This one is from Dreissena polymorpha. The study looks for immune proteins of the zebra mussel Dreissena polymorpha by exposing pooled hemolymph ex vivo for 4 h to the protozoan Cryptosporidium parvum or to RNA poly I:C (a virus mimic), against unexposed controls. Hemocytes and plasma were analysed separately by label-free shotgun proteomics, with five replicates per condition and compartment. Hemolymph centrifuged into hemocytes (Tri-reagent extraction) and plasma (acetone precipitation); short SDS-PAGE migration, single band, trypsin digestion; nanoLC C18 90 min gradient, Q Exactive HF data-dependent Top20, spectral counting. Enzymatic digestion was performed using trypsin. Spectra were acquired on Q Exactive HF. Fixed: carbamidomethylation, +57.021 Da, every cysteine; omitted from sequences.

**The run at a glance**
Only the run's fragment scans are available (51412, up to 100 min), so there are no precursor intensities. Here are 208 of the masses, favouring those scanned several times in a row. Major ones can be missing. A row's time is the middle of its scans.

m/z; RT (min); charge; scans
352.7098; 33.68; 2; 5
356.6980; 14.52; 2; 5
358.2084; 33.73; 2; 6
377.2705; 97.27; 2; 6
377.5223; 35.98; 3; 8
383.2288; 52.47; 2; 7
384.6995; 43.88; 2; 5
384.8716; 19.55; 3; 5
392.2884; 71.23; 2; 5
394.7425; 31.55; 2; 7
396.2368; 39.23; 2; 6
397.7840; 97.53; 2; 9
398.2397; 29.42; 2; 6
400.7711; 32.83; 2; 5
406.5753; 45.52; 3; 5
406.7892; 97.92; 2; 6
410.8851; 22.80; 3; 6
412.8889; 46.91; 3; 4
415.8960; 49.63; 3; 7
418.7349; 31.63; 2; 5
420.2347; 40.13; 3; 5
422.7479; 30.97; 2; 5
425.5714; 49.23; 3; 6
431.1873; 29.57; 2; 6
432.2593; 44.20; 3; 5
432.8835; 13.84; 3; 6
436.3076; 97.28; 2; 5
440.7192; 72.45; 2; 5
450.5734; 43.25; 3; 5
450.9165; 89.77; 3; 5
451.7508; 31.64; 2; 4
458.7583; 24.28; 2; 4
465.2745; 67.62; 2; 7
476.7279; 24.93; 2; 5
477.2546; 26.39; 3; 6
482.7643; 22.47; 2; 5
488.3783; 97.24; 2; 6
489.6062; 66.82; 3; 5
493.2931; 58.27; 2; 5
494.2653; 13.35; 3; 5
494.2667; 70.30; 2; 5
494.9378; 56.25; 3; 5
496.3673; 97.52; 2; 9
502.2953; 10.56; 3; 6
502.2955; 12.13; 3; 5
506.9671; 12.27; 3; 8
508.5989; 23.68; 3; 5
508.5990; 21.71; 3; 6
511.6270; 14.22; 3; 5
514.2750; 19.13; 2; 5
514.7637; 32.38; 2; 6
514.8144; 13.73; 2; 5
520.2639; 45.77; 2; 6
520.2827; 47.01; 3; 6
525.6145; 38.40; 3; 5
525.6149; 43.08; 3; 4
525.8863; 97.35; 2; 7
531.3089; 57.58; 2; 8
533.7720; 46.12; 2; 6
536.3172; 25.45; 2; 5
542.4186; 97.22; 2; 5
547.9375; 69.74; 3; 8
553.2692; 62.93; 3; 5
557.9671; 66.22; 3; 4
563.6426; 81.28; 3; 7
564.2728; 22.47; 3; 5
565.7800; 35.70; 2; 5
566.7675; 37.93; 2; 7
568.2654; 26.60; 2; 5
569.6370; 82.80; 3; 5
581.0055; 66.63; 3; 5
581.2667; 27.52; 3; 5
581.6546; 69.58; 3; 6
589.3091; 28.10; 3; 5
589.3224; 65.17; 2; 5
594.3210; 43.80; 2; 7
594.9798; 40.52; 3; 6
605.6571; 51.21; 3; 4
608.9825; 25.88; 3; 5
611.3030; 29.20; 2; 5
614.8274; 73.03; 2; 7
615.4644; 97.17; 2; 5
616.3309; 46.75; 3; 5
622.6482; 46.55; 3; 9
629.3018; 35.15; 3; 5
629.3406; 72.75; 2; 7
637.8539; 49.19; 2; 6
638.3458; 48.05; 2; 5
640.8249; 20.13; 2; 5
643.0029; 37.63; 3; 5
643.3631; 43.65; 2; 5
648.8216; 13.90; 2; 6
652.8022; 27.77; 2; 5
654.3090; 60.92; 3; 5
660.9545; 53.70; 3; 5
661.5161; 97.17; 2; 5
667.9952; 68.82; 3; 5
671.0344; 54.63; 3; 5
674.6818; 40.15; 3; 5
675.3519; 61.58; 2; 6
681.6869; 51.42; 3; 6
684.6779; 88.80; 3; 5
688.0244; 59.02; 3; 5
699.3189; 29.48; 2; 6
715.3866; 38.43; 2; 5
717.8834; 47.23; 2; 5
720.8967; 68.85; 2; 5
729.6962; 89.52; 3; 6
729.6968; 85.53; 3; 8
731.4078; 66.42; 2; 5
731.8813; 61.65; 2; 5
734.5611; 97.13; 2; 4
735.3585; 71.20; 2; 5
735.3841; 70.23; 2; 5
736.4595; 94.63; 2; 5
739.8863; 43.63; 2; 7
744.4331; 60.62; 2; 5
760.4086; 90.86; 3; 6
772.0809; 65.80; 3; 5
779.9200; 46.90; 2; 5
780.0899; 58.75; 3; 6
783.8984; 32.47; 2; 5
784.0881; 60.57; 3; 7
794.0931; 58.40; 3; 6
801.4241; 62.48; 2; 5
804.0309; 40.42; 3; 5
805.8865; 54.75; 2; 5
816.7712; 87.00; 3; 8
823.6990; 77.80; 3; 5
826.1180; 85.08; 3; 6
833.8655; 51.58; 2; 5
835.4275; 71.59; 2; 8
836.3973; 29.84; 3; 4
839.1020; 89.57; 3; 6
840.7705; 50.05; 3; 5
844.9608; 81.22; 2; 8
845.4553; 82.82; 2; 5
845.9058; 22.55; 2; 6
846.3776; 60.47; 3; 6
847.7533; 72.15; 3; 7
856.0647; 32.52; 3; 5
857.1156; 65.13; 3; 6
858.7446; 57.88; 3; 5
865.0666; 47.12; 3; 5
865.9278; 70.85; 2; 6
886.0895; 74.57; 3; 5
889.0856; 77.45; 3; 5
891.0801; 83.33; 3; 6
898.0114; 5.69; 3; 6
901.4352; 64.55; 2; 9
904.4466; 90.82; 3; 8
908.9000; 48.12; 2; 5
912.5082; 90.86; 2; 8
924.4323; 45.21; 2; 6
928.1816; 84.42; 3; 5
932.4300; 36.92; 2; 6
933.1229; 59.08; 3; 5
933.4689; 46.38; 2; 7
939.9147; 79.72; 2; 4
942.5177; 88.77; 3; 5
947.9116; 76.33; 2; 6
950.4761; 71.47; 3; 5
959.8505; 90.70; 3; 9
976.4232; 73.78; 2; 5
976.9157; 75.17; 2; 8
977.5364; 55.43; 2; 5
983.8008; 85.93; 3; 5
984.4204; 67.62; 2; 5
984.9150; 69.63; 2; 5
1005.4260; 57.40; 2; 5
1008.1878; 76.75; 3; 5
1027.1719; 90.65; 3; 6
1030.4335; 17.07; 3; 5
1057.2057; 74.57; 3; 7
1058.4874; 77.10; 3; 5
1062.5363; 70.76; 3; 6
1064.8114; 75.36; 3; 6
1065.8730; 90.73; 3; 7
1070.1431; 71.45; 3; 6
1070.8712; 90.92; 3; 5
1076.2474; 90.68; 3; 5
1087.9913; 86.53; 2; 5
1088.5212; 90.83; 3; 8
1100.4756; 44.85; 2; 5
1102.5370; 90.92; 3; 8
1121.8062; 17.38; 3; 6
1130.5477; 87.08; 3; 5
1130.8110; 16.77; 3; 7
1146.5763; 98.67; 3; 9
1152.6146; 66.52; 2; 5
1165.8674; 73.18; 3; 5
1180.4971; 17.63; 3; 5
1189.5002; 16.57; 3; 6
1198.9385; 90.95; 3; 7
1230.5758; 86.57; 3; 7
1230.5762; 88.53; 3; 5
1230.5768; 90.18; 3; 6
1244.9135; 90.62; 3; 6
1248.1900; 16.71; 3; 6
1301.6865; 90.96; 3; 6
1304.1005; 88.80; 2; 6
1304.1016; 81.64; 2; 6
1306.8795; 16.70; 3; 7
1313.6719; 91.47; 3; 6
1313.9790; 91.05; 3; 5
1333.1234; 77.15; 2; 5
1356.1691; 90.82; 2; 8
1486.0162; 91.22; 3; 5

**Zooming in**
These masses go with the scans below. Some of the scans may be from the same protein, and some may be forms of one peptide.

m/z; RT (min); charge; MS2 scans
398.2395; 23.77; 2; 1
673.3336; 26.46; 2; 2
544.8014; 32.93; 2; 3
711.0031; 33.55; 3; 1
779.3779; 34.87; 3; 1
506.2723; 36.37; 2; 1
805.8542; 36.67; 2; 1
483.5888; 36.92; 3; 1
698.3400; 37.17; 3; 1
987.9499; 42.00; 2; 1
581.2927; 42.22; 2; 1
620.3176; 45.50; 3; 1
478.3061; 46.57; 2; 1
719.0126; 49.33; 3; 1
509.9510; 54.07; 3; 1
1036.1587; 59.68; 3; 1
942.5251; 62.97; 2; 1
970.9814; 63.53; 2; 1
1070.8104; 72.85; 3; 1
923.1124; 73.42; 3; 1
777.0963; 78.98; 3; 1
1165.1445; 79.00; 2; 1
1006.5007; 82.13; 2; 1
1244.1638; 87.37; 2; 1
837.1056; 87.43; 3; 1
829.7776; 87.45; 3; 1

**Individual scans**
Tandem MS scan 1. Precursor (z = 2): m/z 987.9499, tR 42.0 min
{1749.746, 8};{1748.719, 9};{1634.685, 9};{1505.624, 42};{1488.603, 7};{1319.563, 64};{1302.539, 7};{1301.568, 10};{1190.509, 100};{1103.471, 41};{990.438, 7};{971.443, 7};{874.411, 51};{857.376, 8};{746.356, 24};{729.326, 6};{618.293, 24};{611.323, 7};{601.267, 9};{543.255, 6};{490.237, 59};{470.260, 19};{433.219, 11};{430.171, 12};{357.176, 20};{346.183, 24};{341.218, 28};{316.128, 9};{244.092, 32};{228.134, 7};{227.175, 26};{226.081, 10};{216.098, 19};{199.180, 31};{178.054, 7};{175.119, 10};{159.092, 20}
Possible identities:
1. ILNEWESNDQQQGSGGGR (99%)
Protein: Serine/threonine-protein phosphatase 6 regulatory subunit 3 (DPMN_013024, A0A9D4N859)
Assignments: y1 +R at 175.119, y4 +GGG at 346.183, y5 +S at 433.219, y6 +G at 490.237, y7 +Q at 618.293, y8 +Q at 746.356, y9 +Q at 874.411, y11 +ND at 1103.471, y12 +S at 1190.509, y13 +E at 1319.563, y14 +W at 1505.624, y15 +E at 1634.685, y16 +N at 1748.719, b2 +IL at 227.175, b3 +N at 341.218, b4 +E at 470.260, y7-NH3 at 601.267, y8-NH3 at 729.326, y9-NH3 at 857.376, y13-NH3 at 1302.539, y14-NH3 at 1488.603, a2 at 199.180, int. NE-CO at 216.098, int. NE-H2O at 226.081, int. LN at 228.134, int. NE at 244.092, int. EW at 316.128, int. LNE at 357.176, int. NEW at 430.171, int. LNEW at 543.255, Imm-W at 159.092

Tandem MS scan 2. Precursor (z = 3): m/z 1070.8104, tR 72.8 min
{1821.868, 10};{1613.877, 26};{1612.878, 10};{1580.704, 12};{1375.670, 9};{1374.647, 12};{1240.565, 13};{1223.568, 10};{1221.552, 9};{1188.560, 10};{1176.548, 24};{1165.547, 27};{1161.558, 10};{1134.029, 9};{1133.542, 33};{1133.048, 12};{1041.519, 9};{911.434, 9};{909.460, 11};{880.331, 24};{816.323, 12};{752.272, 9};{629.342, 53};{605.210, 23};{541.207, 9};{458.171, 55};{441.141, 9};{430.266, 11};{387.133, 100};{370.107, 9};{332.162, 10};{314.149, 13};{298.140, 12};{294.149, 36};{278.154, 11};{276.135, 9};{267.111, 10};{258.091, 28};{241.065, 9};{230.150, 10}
Possible identities: no peptide assigned

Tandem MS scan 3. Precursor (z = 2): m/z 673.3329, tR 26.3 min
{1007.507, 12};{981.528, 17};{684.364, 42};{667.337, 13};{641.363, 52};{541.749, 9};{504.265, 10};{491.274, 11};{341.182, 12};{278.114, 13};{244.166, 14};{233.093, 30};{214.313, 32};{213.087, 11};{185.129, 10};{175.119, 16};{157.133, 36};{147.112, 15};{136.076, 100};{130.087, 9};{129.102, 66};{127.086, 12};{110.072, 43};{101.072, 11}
Possible identities: unassigned

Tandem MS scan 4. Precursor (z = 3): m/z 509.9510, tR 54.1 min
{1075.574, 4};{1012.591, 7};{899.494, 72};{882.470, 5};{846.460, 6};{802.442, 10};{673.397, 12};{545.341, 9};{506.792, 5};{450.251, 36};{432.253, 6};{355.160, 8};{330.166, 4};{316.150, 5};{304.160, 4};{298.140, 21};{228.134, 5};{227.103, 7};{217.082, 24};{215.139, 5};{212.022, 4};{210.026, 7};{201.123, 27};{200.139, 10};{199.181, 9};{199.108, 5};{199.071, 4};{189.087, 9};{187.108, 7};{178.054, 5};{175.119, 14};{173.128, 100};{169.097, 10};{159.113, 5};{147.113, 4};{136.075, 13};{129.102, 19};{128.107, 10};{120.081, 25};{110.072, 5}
Possible identities:
1. SIVSELPEQLKER (99%)
Protein: Serine/threonine-protein phosphatase 6 regulatory subunit 3 (DPMN_013024, A0A9D4N859)
Assignments: y1 +R at 175.119, y2 +E at 304.160, y3 +K at 432.253, y4 +L at 545.341, y5 +Q at 673.397, y6 +E at 802.442, y7 +P at 899.494, y7^2 at 450.251, y8^2 +L at 506.792, b2 +SI at 201.123, y7-NH3 at 882.470, a2 at 173.128, int. VS-CO at 159.113, int. VS-H2O at 169.097, int. VS at 187.108, int. SE-CO at 189.087, int. SE-H2O at 199.071, int. PE-CO at 199.108, int. SE at 217.082, int. PE at 227.103, int. VSE-H2O at 298.140, int. VSE at 316.150, int. SEL at 330.166, int. PEQ at 355.160

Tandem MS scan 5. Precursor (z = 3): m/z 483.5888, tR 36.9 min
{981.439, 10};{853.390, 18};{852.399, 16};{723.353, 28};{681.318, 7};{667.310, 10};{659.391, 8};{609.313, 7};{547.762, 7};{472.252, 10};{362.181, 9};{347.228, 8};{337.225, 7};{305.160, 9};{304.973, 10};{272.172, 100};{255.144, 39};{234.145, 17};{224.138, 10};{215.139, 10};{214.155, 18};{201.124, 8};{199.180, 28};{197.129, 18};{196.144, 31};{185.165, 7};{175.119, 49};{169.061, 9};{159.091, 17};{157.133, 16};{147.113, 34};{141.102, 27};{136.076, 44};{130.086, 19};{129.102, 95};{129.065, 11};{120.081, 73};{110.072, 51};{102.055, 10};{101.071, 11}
Possible identities:
1. QLLLEEGGHAEPR (99%)
Protein: Furry (DPMN_116753, A0A9D4QUJ8)
Assignments: y1 +R at 175.119, y2 +P at 272.172, y4 +AE at 472.252, y5 +H at 609.313, y5^2 at 305.160, y7 +GG at 723.353, y7^2 at 362.181, y8 +E at 852.399, y9 +E at 981.439, y10^2 +L at 547.762, y2-NH3 at 255.144, b2-H2O at 224.138, b3-H2O at 337.225, a1 at 101.071, a2 at 214.155, Imm-E at 102.055, Imm-H at 110.072

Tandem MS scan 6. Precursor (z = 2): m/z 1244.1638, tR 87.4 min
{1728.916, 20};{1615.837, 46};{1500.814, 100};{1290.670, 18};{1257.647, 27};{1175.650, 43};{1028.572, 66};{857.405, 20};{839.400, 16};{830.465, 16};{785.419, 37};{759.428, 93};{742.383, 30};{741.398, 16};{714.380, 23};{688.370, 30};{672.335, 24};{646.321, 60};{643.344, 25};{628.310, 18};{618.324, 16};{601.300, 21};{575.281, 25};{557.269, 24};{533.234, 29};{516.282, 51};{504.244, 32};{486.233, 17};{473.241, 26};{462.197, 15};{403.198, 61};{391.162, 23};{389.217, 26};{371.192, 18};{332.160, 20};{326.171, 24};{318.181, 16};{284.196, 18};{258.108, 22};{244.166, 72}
Possible identities:
1. ILGFADAAIDPIDFPTAPAYAIPK (90%)
Protein: acetyl-CoA C-acetyltransferase (DPMN_055698, A0A9D4CQF0)
Assignments: y2 +PK at 244.166, y7 at 759.428, y8 +A at 830.465, y10 +PT at 1028.572, y11 +F at 1175.650, y12 +D at 1290.670, y14 +PI at 1500.814, y15 +D at 1615.837, b3 +ILG at 284.196, b7 at 688.370, b17 at 1728.916, y14-NH3^2 at 742.383, b8-H2O at 741.398, int. ADA at 258.108, int. LGF at 318.181, int. IDP at 326.171, int. PAY at 332.160, int. DAAI at 371.192, int. LGFA at 389.217, int. GFAD at 391.162, int. APAY at 403.198, int. PIDF at 473.241, int. PAYAI at 516.282, int. PTAPAY at 601.300

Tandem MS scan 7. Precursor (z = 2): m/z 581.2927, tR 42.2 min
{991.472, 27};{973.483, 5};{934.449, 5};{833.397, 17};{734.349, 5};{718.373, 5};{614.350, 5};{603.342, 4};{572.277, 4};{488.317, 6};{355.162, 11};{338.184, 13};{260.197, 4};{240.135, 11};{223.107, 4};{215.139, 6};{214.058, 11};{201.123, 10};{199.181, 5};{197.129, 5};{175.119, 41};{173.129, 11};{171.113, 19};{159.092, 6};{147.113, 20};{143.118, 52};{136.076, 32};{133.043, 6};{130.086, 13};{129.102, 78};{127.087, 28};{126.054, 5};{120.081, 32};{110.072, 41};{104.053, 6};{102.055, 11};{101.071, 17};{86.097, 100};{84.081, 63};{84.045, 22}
Possible identities:
1. GIGTDDDTLVR (99%)
Protein: Annexin (DPMN_080301, A0A9D3YUU3)
Assignments: y1 +R at 175.119, y4 +TLV at 488.317, y5 +D at 603.342, y6 +D at 718.373, y7 +D at 833.397, y8 +T at 934.449, y9 +G at 991.472, b2 +GI at 171.113, a2 at 143.118, precursor-H2O^2 at 572.277, Imm-L/I at 86.097

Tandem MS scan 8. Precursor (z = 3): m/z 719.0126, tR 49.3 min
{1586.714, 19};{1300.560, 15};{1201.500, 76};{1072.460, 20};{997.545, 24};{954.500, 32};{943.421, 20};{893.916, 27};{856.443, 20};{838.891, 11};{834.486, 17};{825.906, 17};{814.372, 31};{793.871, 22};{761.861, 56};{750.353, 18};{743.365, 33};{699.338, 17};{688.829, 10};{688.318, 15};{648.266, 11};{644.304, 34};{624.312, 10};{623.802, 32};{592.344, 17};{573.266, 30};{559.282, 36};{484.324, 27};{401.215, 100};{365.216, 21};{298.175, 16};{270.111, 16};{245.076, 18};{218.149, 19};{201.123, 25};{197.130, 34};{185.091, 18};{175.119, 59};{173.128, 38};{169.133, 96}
Possible identities:
1. GDPVTVSEDEEYNKVQFAK (99%)
Protein: acetyl-CoA C-acetyltransferase (DPMN_055698, A0A9D4CQF0)
Assignments: y2 +AK at 218.149, y3 +F at 365.216, y5 +VQ at 592.344, y7 +NK at 834.486, y8 +Y at 997.545, y12^2 at 750.353, y13 +S at 1586.714, y13^2 at 793.871, y15^2 +TV at 893.916, b3 +GDP at 270.111, y2-NH3 at 201.123

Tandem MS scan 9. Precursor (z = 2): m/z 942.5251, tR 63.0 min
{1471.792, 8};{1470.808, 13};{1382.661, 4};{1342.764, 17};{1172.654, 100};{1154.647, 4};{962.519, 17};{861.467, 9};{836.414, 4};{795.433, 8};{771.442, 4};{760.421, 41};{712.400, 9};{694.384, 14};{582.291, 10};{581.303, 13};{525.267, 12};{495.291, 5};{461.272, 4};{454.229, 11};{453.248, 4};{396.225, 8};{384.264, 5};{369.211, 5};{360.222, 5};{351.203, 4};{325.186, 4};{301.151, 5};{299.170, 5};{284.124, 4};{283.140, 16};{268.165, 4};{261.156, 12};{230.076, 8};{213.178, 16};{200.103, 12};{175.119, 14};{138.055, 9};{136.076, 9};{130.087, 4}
Possible identities:
1. QATLGAGLPITTPTTTVNK (99%)
Protein: acetyl-CoA C-acetyltransferase (DPMN_055698, A0A9D4CQF0)
Assignments: y2 +NK at 261.156, y3 +V at 360.222, y4 +T at 461.272, y7 +PTT at 760.421, y8 +T at 861.467, y9 +T at 962.519, y11 +PI at 1172.654, y13 +GL at 1342.764, y15 +GA at 1470.808, b2 +QA at 200.103, b3 +T at 301.151, b8 at 712.400, y1-NH3 at 130.087, y11-H2O at 1154.647, b3-H2O at 283.140, b3-NH3 at 284.124, b4-H2O at 396.225, b5-H2O at 453.248, b5-NH3 at 454.229, b6-NH3 at 525.267, b7-H2O at 581.303, b7-NH3 at 582.291, b8-H2O at 694.384, int. GLP at 268.165, int. LGAG at 299.170

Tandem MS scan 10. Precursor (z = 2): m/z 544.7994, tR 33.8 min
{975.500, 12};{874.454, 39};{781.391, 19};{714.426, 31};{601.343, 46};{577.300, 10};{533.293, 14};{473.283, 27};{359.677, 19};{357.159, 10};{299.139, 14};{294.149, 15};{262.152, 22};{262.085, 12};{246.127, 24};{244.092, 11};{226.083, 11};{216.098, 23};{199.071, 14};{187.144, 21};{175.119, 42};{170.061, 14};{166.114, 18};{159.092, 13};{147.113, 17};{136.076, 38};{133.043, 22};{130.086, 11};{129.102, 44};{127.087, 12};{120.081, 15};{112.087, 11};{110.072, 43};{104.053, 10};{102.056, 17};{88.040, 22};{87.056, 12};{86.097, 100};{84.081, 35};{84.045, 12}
Possible identities:
1. ITCIQGQIR (99%)
Protein: Uncharacterized protein (DPMN_005510, A0A9D4MTE7)
Assignments: y1 +R at 175.119, y4 +GQI at 473.283, y5 +Q at 601.343, y6 +I at 714.426, y7 +C at 874.454, y8 +T at 975.500, b3-H2O at 357.159, a2 at 187.144, Imm-Q-NH3 at 84.045, Imm-L/I at 86.097, Imm-R-NH3 at 112.087, Imm-C(cam) at 133.043

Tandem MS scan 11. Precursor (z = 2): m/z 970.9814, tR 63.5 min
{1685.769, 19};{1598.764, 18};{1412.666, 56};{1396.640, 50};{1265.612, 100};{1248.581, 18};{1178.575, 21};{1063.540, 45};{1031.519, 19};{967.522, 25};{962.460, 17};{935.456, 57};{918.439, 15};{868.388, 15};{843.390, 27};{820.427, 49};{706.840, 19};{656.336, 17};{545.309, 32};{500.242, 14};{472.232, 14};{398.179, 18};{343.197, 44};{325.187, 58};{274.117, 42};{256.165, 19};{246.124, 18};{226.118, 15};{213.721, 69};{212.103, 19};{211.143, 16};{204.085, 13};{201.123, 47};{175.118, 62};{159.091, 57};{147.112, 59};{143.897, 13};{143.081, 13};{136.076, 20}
Possible identities:
1. AAISWFSDKDFQGNNIK (99%)
Protein: RNA-binding protein cabeza-like (DPMN_001584, A0A9D4RT09)
Assignments: y1 +K at 147.112, y5 at 545.309, y7 +FQ at 820.427, y8 +D at 935.456, y9 +K at 1063.540, y10 +D at 1178.575, y11 +S at 1265.612, y12 +F at 1412.666, y12^2 at 706.840, y13 +W at 1598.764, y14 +S at 1685.769, y14^2 at 843.390, b2 +AA at 143.081, b3 +I at 256.165, b4 +S at 343.197, b12 at 1396.640, y6-NH3 at 656.336, y8-NH3 at 918.439, y11-NH3 at 1248.581, b4-H2O at 325.187, precursor-NH3^2 at 962.460, int. IS at 201.123, int. SW-CO at 246.124, int. SW at 274.117, Imm-W at 159.091

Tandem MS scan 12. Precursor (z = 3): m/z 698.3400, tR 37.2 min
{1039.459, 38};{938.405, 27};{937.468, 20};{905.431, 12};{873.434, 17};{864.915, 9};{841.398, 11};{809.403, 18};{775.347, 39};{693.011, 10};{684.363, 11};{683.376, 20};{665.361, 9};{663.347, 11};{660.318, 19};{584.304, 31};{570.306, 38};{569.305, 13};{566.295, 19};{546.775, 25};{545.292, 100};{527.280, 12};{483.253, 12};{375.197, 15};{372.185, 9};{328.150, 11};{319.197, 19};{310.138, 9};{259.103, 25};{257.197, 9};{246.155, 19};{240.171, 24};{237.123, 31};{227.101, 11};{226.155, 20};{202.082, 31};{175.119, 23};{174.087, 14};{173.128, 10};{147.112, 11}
Possible identities:
1. NSGLPKGEATVTYDDPETAK (99%)
Protein: RNA-binding protein cabeza-like (DPMN_001584, A0A9D4RT09)
Assignments: y1 +K at 147.112, y3 +TA at 319.197, y5 +PE at 545.292, y6 +D at 660.318, y7 +D at 775.347, y8 +Y at 938.405, y9 +T at 1039.459, b2 +NS at 202.082, b3 +G at 259.103, b4 +L at 372.185, y5-H2O at 527.280, b10-H2O at 937.468, a2 at 174.087, int. PK at 226.155, int. PE at 227.101, int. PET-H2O at 310.138, int. PET at 328.150, int. PKGEA at 483.253, int. PKGEAT at 584.304

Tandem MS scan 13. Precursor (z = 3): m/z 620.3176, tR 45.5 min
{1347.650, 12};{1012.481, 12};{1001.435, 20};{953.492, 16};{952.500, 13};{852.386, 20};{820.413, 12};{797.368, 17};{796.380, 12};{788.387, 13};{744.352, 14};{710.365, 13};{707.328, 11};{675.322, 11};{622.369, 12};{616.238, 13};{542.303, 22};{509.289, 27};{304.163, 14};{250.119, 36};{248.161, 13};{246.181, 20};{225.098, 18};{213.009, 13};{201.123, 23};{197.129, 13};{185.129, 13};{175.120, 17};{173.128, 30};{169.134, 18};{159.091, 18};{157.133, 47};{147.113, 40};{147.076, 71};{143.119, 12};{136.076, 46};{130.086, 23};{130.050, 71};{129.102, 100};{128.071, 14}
Possible identities:
1. IGLVETDSTDRPVDDVK (90%)
Protein: Peptidyl-prolyl cis-trans isomerase (DPMN_160140, A0A9D4EM79)
Assignments: y1 +K at 147.113, y2 +V at 246.181, y12 at 1347.650, y14^2 +VE at 788.387, y1-H2O at 129.102, y1-NH3 at 130.086, b7-H2O at 710.365, a2 at 143.119

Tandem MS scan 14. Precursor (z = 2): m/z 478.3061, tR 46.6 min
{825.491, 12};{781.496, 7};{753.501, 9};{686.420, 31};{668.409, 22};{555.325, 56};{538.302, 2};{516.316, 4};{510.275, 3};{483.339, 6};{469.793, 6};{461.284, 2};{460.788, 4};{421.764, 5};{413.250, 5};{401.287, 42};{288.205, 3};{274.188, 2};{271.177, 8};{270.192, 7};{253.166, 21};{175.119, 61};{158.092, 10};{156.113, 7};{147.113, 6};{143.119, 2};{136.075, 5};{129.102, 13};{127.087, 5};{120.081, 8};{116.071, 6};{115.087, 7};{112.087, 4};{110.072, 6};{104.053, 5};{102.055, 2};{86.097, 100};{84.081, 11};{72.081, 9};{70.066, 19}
Possible identities:
1. RLGDLIIR (40%)
2. RLGLDIIR (30%)
3. LRGDLIIR (15%)
Protein: Carboxylesterase type B domain-containing protein (DPMN_141913, A0A9D4JKC6), if the peptide is right
Assignments (top candidate): y1 +R at 175.119, y2 +I at 288.205, y3 +I at 401.287, y6 +GDL at 686.420, b2 +RL at 270.192, b5 +GDL at 555.325, b6 +I at 668.409, b7 +I at 781.496, y1-NH3 at 158.092, y2-NH3 at 271.177, b2-NH3 at 253.166, b5-NH3 at 538.302, a7 at 753.501, precursor-NH3^2 at 469.793, Imm-L/I at 86.097, Imm-R-NH3 at 112.087

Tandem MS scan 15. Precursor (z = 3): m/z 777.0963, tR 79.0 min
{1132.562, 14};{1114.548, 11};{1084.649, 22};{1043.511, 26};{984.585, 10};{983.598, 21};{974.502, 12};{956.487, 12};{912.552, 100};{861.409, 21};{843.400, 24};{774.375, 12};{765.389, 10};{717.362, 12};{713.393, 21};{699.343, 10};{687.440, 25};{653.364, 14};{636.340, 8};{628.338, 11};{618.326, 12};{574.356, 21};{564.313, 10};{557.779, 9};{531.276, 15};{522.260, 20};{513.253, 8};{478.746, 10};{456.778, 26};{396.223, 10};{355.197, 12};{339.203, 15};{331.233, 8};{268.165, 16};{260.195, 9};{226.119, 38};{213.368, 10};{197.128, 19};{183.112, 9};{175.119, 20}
Possible identities:
1. TPVGSFQGSLSALTAPQLGSVAIK (98%)
Protein: acetyl-CoA C-acetyltransferase (DPMN_055698, A0A9D4CQF0)
Assignments: y2 +IK at 260.195, y3 +A at 331.233, y6 +GSV at 574.356, y7 +L at 687.440, y9 +PQ at 912.552, y9^2 at 456.778, y10 +A at 983.598, b4 at 355.197, b7 +SFQ at 717.362, b8 +G at 774.375, b9 +S at 861.409, b10 +L at 974.502, b12 +SA at 1132.562, b7-H2O at 699.343, b9-H2O at 843.400, b10-H2O at 956.487, b11-H2O at 1043.511, b12-H2O at 1114.548, int. PV at 197.128, int. PQ at 226.119, int. PQL at 339.203, int. PQLG at 396.223

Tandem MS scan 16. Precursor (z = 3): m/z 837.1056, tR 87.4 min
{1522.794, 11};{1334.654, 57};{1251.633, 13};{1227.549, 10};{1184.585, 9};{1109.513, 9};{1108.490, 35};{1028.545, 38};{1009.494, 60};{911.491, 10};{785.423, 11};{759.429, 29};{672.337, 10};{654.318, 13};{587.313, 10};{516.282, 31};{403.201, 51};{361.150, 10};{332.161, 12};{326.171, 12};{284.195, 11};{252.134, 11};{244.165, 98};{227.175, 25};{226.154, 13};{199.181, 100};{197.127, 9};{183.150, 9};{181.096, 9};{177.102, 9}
Possible identities:
1. ILGFADAAIDPIDFPTAPAYAIPK + a sodium ion in place of a proton (+21.982 Da) (site open) (40%)
2. something else (60%)
Protein: acetyl-CoA C-acetyltransferase (DPMN_055698, A0A9D4CQF0), if the peptide is right
Assignments: y2 +PK at 244.165, y7 at 759.429, b2 +IL at 227.175, b3 +G at 284.195, b10 at 1009.494, b13 +PID at 1334.654, y2-H2O at 226.154, a2 at 199.181, int. PID at 326.171, int. PAY at 332.161, int. PAYAI at 516.282

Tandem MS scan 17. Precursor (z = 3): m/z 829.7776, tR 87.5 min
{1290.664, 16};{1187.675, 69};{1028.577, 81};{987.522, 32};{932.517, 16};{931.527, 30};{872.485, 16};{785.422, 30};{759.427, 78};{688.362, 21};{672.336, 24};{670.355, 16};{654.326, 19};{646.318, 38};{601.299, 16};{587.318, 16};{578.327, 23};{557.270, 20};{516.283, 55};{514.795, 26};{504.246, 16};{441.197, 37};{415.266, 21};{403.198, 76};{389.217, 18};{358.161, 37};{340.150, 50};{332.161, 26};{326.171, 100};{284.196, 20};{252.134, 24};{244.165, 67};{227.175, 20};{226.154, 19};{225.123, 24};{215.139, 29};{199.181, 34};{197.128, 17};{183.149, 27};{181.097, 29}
The same neutral mass as scan 6, at another charge and at about the same time. The peaks in common include scan 6's b3, b7, y2, y7, y10 and y12.
Possible identities:
1. ILGFADAAIDPIDFPTAPAYAIPK (90%)
Protein: acetyl-CoA C-acetyltransferase (DPMN_055698, A0A9D4CQF0)
Assignments: y2 +PK at 244.165, y7 at 759.427, y9 +TA at 931.527, y10 +P at 1028.577, y10^2 at 514.795, y12 +DF at 1290.664, b2 +IL at 227.175, b3 +G at 284.196, b7 at 688.362, b9 +AI at 872.485, b10 +D at 987.522, y2-H2O at 226.154, b7-H2O at 670.355, a2 at 199.181, int. IDP at 326.171, int. PAY at 332.161, int. LGFA at 389.217, int. APAY at 403.198, int. DPID at 441.197, int. PAYAI at 516.283, int. PTAPAY at 601.299

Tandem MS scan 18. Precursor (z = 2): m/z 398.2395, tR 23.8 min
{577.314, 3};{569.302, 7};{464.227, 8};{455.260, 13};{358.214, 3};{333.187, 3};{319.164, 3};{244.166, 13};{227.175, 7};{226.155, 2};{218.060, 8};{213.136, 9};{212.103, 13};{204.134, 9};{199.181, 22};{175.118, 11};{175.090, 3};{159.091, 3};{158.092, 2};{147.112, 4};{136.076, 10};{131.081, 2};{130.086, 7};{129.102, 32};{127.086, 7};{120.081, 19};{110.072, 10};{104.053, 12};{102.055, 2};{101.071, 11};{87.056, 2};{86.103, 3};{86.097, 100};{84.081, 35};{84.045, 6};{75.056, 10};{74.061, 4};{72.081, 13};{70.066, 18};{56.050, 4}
Possible identities:
1. LLNPNPK (98%)
Protein: DZIP3-like HEPN domain-containing protein (DPMN_182334, A0A9D4DEJ8)
Assignments: y1 +K at 147.112, y2 +P at 244.166, y4 +PN at 455.260, y5 +N at 569.302, b2 +LL at 227.175, y1-H2O at 129.102, y1-NH3 at 130.086, y2-H2O at 226.155, y6-NH3^2 at 333.187, a2 at 199.181, int. NP at 212.103, Imm-P at 70.066, Imm-K-NH3 at 84.081, Imm-L/I at 86.097, Imm-N at 87.056

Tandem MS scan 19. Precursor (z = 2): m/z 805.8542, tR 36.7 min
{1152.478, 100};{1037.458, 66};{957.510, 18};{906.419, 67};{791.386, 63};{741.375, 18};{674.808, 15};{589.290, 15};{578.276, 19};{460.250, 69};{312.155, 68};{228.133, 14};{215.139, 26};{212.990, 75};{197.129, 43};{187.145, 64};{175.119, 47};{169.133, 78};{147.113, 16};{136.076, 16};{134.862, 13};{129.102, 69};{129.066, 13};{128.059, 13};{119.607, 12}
Possible identities:
1. SSSPVDMDTTEPTSR as its M+1 isotope (99%)
Protein: Serine/threonine-protein phosphatase 6 regulatory subunit 3 (DPMN_013024, A0A9D4N859)
Assignments: y1 +R at 175.119, y4 +PTS at 460.250, y5 +E at 589.290, y7 +TT at 791.386, y8 +D at 906.419, y9 +M at 1037.458, y10 +D at 1152.478, y12^2 +PV at 674.808, int. PV-CO at 169.133, int. PV at 197.129, int. PVD at 312.155

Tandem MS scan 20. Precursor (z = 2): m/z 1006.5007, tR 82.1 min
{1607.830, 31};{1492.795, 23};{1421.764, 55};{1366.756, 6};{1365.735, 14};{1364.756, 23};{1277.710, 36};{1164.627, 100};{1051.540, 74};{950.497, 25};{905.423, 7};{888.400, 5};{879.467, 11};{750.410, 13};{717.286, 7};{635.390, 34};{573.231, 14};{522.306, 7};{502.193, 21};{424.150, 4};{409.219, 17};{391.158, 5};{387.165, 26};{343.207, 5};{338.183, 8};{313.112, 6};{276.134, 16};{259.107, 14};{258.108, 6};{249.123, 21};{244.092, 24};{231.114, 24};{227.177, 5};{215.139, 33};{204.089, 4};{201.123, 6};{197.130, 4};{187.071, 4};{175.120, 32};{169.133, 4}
Possible identities:
1. EFQDAGSIITAEDLLAYR (99%)
Protein: Uncharacterized protein (DPMN_075818, A0A9D3YHJ1)
Assignments: y1 +R at 175.120, y2 +Y at 338.183, y3 +A at 409.219, y4 +L at 522.306, y5 +L at 635.390, y6 +D at 750.410, y7 +E at 879.467, y8 +A at 950.497, y9 +T at 1051.540, y10 +I at 1164.627, y11 +I at 1277.710, y12 +S at 1364.756, y13 +G at 1421.764, y14 +A at 1492.795, y15 +D at 1607.830, b2-H2O at 259.107, b3-H2O at 387.165, b4-H2O at 502.193, b5-H2O at 573.231, b7-H2O at 717.286, a2 at 249.123, int. DA at 187.071, int. IT-H2O at 197.130, int. SI at 201.123, int. IT at 215.139, int. II at 227.177, int. QD at 244.092, int. FQ at 276.134

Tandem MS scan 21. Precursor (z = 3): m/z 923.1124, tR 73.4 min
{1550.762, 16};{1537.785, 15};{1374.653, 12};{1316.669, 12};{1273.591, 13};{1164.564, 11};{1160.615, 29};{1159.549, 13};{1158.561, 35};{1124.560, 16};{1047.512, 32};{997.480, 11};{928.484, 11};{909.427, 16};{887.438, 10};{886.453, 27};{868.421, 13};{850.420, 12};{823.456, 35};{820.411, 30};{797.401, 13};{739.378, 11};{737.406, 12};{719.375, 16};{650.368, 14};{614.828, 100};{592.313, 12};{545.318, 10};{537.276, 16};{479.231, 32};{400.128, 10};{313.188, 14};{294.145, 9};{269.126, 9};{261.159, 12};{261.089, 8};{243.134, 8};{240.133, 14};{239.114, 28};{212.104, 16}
Possible identities: no confident match

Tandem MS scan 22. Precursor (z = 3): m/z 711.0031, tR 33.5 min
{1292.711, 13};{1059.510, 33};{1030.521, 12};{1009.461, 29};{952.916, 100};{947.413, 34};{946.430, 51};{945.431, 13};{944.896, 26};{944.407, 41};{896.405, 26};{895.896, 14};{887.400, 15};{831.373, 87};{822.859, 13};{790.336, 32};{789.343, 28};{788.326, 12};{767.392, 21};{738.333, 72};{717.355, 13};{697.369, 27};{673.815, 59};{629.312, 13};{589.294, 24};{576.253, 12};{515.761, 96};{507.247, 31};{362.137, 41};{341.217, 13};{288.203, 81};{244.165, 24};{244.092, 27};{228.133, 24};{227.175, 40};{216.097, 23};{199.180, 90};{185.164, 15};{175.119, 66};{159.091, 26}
Against scan 1, the neutral mass is about 156.10 Da heavier. Shared peaks include that scan's b2, b3 and y1. Moved by the same mass: scan 1's y9 to 1030.521 (y10 here).
Possible identities:
1. ILNEWESNDQQQGSGGGRR (90%)
Protein: Serine/threonine-protein phosphatase 6 regulatory subunit 3 (DPMN_013024, A0A9D4N859)
Assignments: y1 +R at 175.119, y10 at 1030.521, y10^2 at 515.761, y13^2 +SND at 673.815, y14^2 +E at 738.333, y15^2 +W at 831.373, y16^2 +E at 895.896, y17^2 +N at 952.916, y18^2 +L at 1009.461, b2 +IL at 227.175, b3 +N at 341.217, y7-NH3 at 629.312, y10-NH3^2 at 507.247, y15-NH3^2 at 822.859, y17-NH3^2 at 944.407, a2 at 199.180, int. NE-CO at 216.097, int. LN at 228.133, int. NE at 244.092, Imm-W at 159.091, y16^2 M+1 at 896.405

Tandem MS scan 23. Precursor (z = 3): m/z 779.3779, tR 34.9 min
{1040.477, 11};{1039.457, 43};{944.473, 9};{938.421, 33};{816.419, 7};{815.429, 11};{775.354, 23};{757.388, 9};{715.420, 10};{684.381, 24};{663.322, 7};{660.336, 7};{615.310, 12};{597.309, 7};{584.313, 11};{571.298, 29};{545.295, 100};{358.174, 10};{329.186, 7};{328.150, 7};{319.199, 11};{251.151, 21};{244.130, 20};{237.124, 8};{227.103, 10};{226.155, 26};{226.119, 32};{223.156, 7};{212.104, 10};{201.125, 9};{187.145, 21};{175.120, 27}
Against scan 12, this peptide measures about 243.11 Da heavier. Recurring here: scan 12's y3, y5, y7, y8 and y9. Shifted by that mass: scan 12's b4 to 615.310 (b6 here).
Possible identities:
1. DKNSGLPKGEATVTYDDPETAK (90%)
Protein: RNA-binding protein cabeza-like (DPMN_001584, A0A9D4RT09)
Assignments: y3 +TAK at 319.199, y5 +PE at 545.295, y7 +DD at 775.354, y8 +Y at 938.421, y9 +T at 1039.457, b2 +DK at 244.130, b3 +N at 358.174, b6 +SGL at 615.310, y2-NH3 at 201.125, b2-H2O at 226.119, b2-NH3 at 227.103, b6-H2O at 597.309, int. PK at 226.155, int. PET at 328.150

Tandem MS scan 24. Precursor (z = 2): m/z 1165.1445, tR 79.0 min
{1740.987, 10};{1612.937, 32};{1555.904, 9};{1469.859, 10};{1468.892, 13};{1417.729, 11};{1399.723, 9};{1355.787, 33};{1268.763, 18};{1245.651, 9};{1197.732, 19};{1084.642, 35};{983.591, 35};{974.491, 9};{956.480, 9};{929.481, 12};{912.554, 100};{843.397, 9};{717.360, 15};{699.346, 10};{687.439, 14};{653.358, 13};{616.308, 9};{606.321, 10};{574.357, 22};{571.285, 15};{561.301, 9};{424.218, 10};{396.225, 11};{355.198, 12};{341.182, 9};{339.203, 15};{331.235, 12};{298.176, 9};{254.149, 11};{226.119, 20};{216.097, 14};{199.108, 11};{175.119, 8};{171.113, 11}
The same neutral mass as scan 15, in a different charge state and at about the same time. Recurring here: scan 15's b4, b7, b10, y3, y6, y7, y9 and y10.
Possible identities:
1. TPVGSFQGSLSALTAPQLGSVAIK (99%)
Protein: acetyl-CoA C-acetyltransferase (DPMN_055698, A0A9D4CQF0)
Assignments: y3 +AIK at 331.235, y6 +GSV at 574.357, y7 +L at 687.439, y9 +PQ at 912.554, y10 +A at 983.591, y11 +T at 1084.642, y12 +L at 1197.732, y13 +A at 1268.763, y14 +S at 1355.787, y15 +L at 1468.892, y16 +S at 1555.904, y17 +G at 1612.937, y18 +Q at 1740.987, b2 +TP at 199.108, b3 +V at 298.176, b4 +G at 355.198, b7 +SFQ at 717.360, b10 +GSL at 974.491, b13 +SAL at 1245.651, b15 +TA at 1417.729, b5-H2O at 424.218, b6-H2O at 571.285, b7-H2O at 699.346, b9-H2O at 843.397, b10-H2O at 956.480, b15-H2O at 1399.723, a2 at 171.113, int. PQ at 226.119, int. PVG at 254.149, int. PQL at 339.203, int. PVGS at 341.182, int. PQLG at 396.225, int. PVGSFQ at 616.308

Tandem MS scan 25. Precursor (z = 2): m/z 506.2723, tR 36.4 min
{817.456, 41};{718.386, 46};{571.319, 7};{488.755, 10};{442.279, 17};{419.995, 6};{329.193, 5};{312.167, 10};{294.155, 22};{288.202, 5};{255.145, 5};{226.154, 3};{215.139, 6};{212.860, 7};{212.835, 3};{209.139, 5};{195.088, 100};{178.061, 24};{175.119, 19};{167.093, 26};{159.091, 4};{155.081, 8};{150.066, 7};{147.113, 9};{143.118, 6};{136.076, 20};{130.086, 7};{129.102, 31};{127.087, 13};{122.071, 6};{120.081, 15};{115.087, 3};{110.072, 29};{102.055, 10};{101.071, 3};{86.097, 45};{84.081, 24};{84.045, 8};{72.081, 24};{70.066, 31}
Possible identities:
1. GHVFEIGPR (99%)
Protein: Mitogen-activated protein kinase (DPMN_007746, A0A9D4MWR7)
Assignments: y1 +R at 175.119, y3 +GP at 329.193, y4 +I at 442.279, y5 +E at 571.319, y6 +F at 718.386, y7 +V at 817.456, b2 +GH at 195.088, b3 +V at 294.155, y2-NH3 at 255.145, y3-NH3 at 312.167, a2 at 167.093, int. GP-CO at 127.087, int. GP at 155.081, Imm-P at 70.066, Imm-V at 72.081, Imm-E-H2O at 84.045, Imm-L/I at 86.097, Imm-E at 102.055, Imm-H at 110.072, Imm-F at 120.081

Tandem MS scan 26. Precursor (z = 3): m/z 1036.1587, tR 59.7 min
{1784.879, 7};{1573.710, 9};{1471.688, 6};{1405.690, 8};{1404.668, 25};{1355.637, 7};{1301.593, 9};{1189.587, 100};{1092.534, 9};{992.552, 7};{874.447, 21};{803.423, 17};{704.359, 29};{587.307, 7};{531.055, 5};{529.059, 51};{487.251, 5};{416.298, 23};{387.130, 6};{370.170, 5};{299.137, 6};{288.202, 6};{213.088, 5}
Possible identities:
1. ASGTAVDDNKLN[+0.9840]GNETLSQPSMAVGLTEER as its M+1 isotope (40%)
2. ASGTAVDDNKLNGN[+0.9840]ETLSQPSMAVGLTEER as its M+1 isotope (10%)
3. ASGTAVDDN[+0.9840]KLNGNETLSQPSMAVGLTEER as its M+1 isotope (10%)
4. something else (40%)
Protein: Serine/threonine-protein phosphatase 6 regulatory subunit 3 (DPMN_013024, A0A9D4N859), if the peptide is right
Assignments (top candidate): y6 at 704.359, y7 +V at 803.423, y10 +SMA at 1092.534, y11 +P at 1189.587, y13 +SQ at 1404.668, b6 at 487.251, y24-NH3^2 at 1301.593, b4-H2O at 299.137, b5-H2O at 370.170

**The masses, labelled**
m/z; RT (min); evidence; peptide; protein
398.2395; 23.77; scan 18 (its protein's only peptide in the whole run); LLNPNPK; DZIP3-like HEPN domain-containing protein (A0A9D4DEJ8) (rests on one peptide)
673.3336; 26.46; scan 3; unknown; -
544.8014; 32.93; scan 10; ITCIQGQIR; Uncharacterized protein (A0A9D4MTE7)
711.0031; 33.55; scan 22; ILNEWESNDQQQGSGGGRR; Serine/threonine-protein phosphatase 6 regulatory subunit 3 (A0A9D4N859)
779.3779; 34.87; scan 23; DKNSGLPKGEATVTYDDPETAK; RNA-binding protein cabeza-like (A0A9D4RT09)
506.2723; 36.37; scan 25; GHVFEIGPR; Mitogen-activated protein kinase (A0A9D4MWR7)
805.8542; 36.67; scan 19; SSSPVDMDTTEPTSR as its M+1 isotope; Serine/threonine-protein phosphatase 6 regulatory subunit 3 (A0A9D4N859)
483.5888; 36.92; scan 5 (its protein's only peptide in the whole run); QLLLEEGGHAEPR; Furry (A0A9D4QUJ8) (rests on one peptide)
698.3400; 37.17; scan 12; NSGLPKGEATVTYDDPETAK; RNA-binding protein cabeza-like (A0A9D4RT09)
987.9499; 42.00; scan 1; ILNEWESNDQQQGSGGGR; Serine/threonine-protein phosphatase 6 regulatory subunit 3 (A0A9D4N859)
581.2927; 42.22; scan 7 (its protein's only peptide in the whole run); GIGTDDDTLVR; Annexin (A0A9D3YUU3) (rests on one peptide)
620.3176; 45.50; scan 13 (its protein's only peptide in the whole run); IGLVETDSTDRPVDDVK; Peptidyl-prolyl cis-trans isomerase (A0A9D4EM79) (rests on one peptide)
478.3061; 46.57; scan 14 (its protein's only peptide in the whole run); RLGDLIIR (only a guess); Carboxylesterase type B domain-containing protein (A0A9D4JKC6), if the peptide is right (rests on one peptide)
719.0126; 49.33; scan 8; GDPVTVSEDEEYNKVQFAK; acetyl-CoA C-acetyltransferase (A0A9D4CQF0)
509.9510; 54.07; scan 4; SIVSELPEQLKER; Serine/threonine-protein phosphatase 6 regulatory subunit 3 (A0A9D4N859)
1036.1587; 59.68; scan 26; ASGTAVDDNKLN[+0.9840]GNETLSQPSMAVGLTEER as its M+1 isotope (only a guess); Serine/threonine-protein phosphatase 6 regulatory subunit 3 (A0A9D4N859), if the peptide is right
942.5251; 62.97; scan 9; QATLGAGLPITTPTTTVNK; acetyl-CoA C-acetyltransferase (A0A9D4CQF0)
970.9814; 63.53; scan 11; AAISWFSDKDFQGNNIK; RNA-binding protein cabeza-like (A0A9D4RT09)
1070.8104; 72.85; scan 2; unknown; -
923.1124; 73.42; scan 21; unknown; -
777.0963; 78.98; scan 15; TPVGSFQGSLSALTAPQLGSVAIK; acetyl-CoA C-acetyltransferase (A0A9D4CQF0)
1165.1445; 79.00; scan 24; TPVGSFQGSLSALTAPQLGSVAIK; acetyl-CoA C-acetyltransferase (A0A9D4CQF0)
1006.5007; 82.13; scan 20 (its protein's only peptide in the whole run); EFQDAGSIITAEDLLAYR; Uncharacterized protein (A0A9D3YHJ1) (rests on one peptide)
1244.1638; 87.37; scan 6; ILGFADAAIDPIDFPTAPAYAIPK; acetyl-CoA C-acetyltransferase (A0A9D4CQF0)
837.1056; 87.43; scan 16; ILGFADAAIDPIDFPTAPAYAIPK plus a sodium ion in place of a proton (+21.982 Da), site not determined (only a guess); acetyl-CoA C-acetyltransferase (A0A9D4CQF0), if the peptide is right
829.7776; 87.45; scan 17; ILGFADAAIDPIDFPTAPAYAIPK; acetyl-CoA C-acetyltransferase (A0A9D4CQF0)

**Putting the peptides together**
- Scans 1, 4, 19 and 22: 4 peptides of Serine/threonine-protein phosphatase 6 regulatory subunit 3 (DPMN_013024, A0A9D4N859). These scans cover residues 142-160, 189-201 and 486-500 of its 759 residues. Scan 26 may belong here too.
- Scans 6, 8, 9, 15, 17 and 24: 4 peptides of acetyl-CoA C-acetyltransferase (DPMN_055698, A0A9D4CQF0). These scans cover residues 39-62, 95-113, 234-252 and 300-323 of its 415 residues. Scan 16 may belong here too.
- Scans 11, 12 and 23: 3 peptides of RNA-binding protein cabeza-like (DPMN_001584, A0A9D4RT09). These scans cover residues 301-339 of its 493 residues.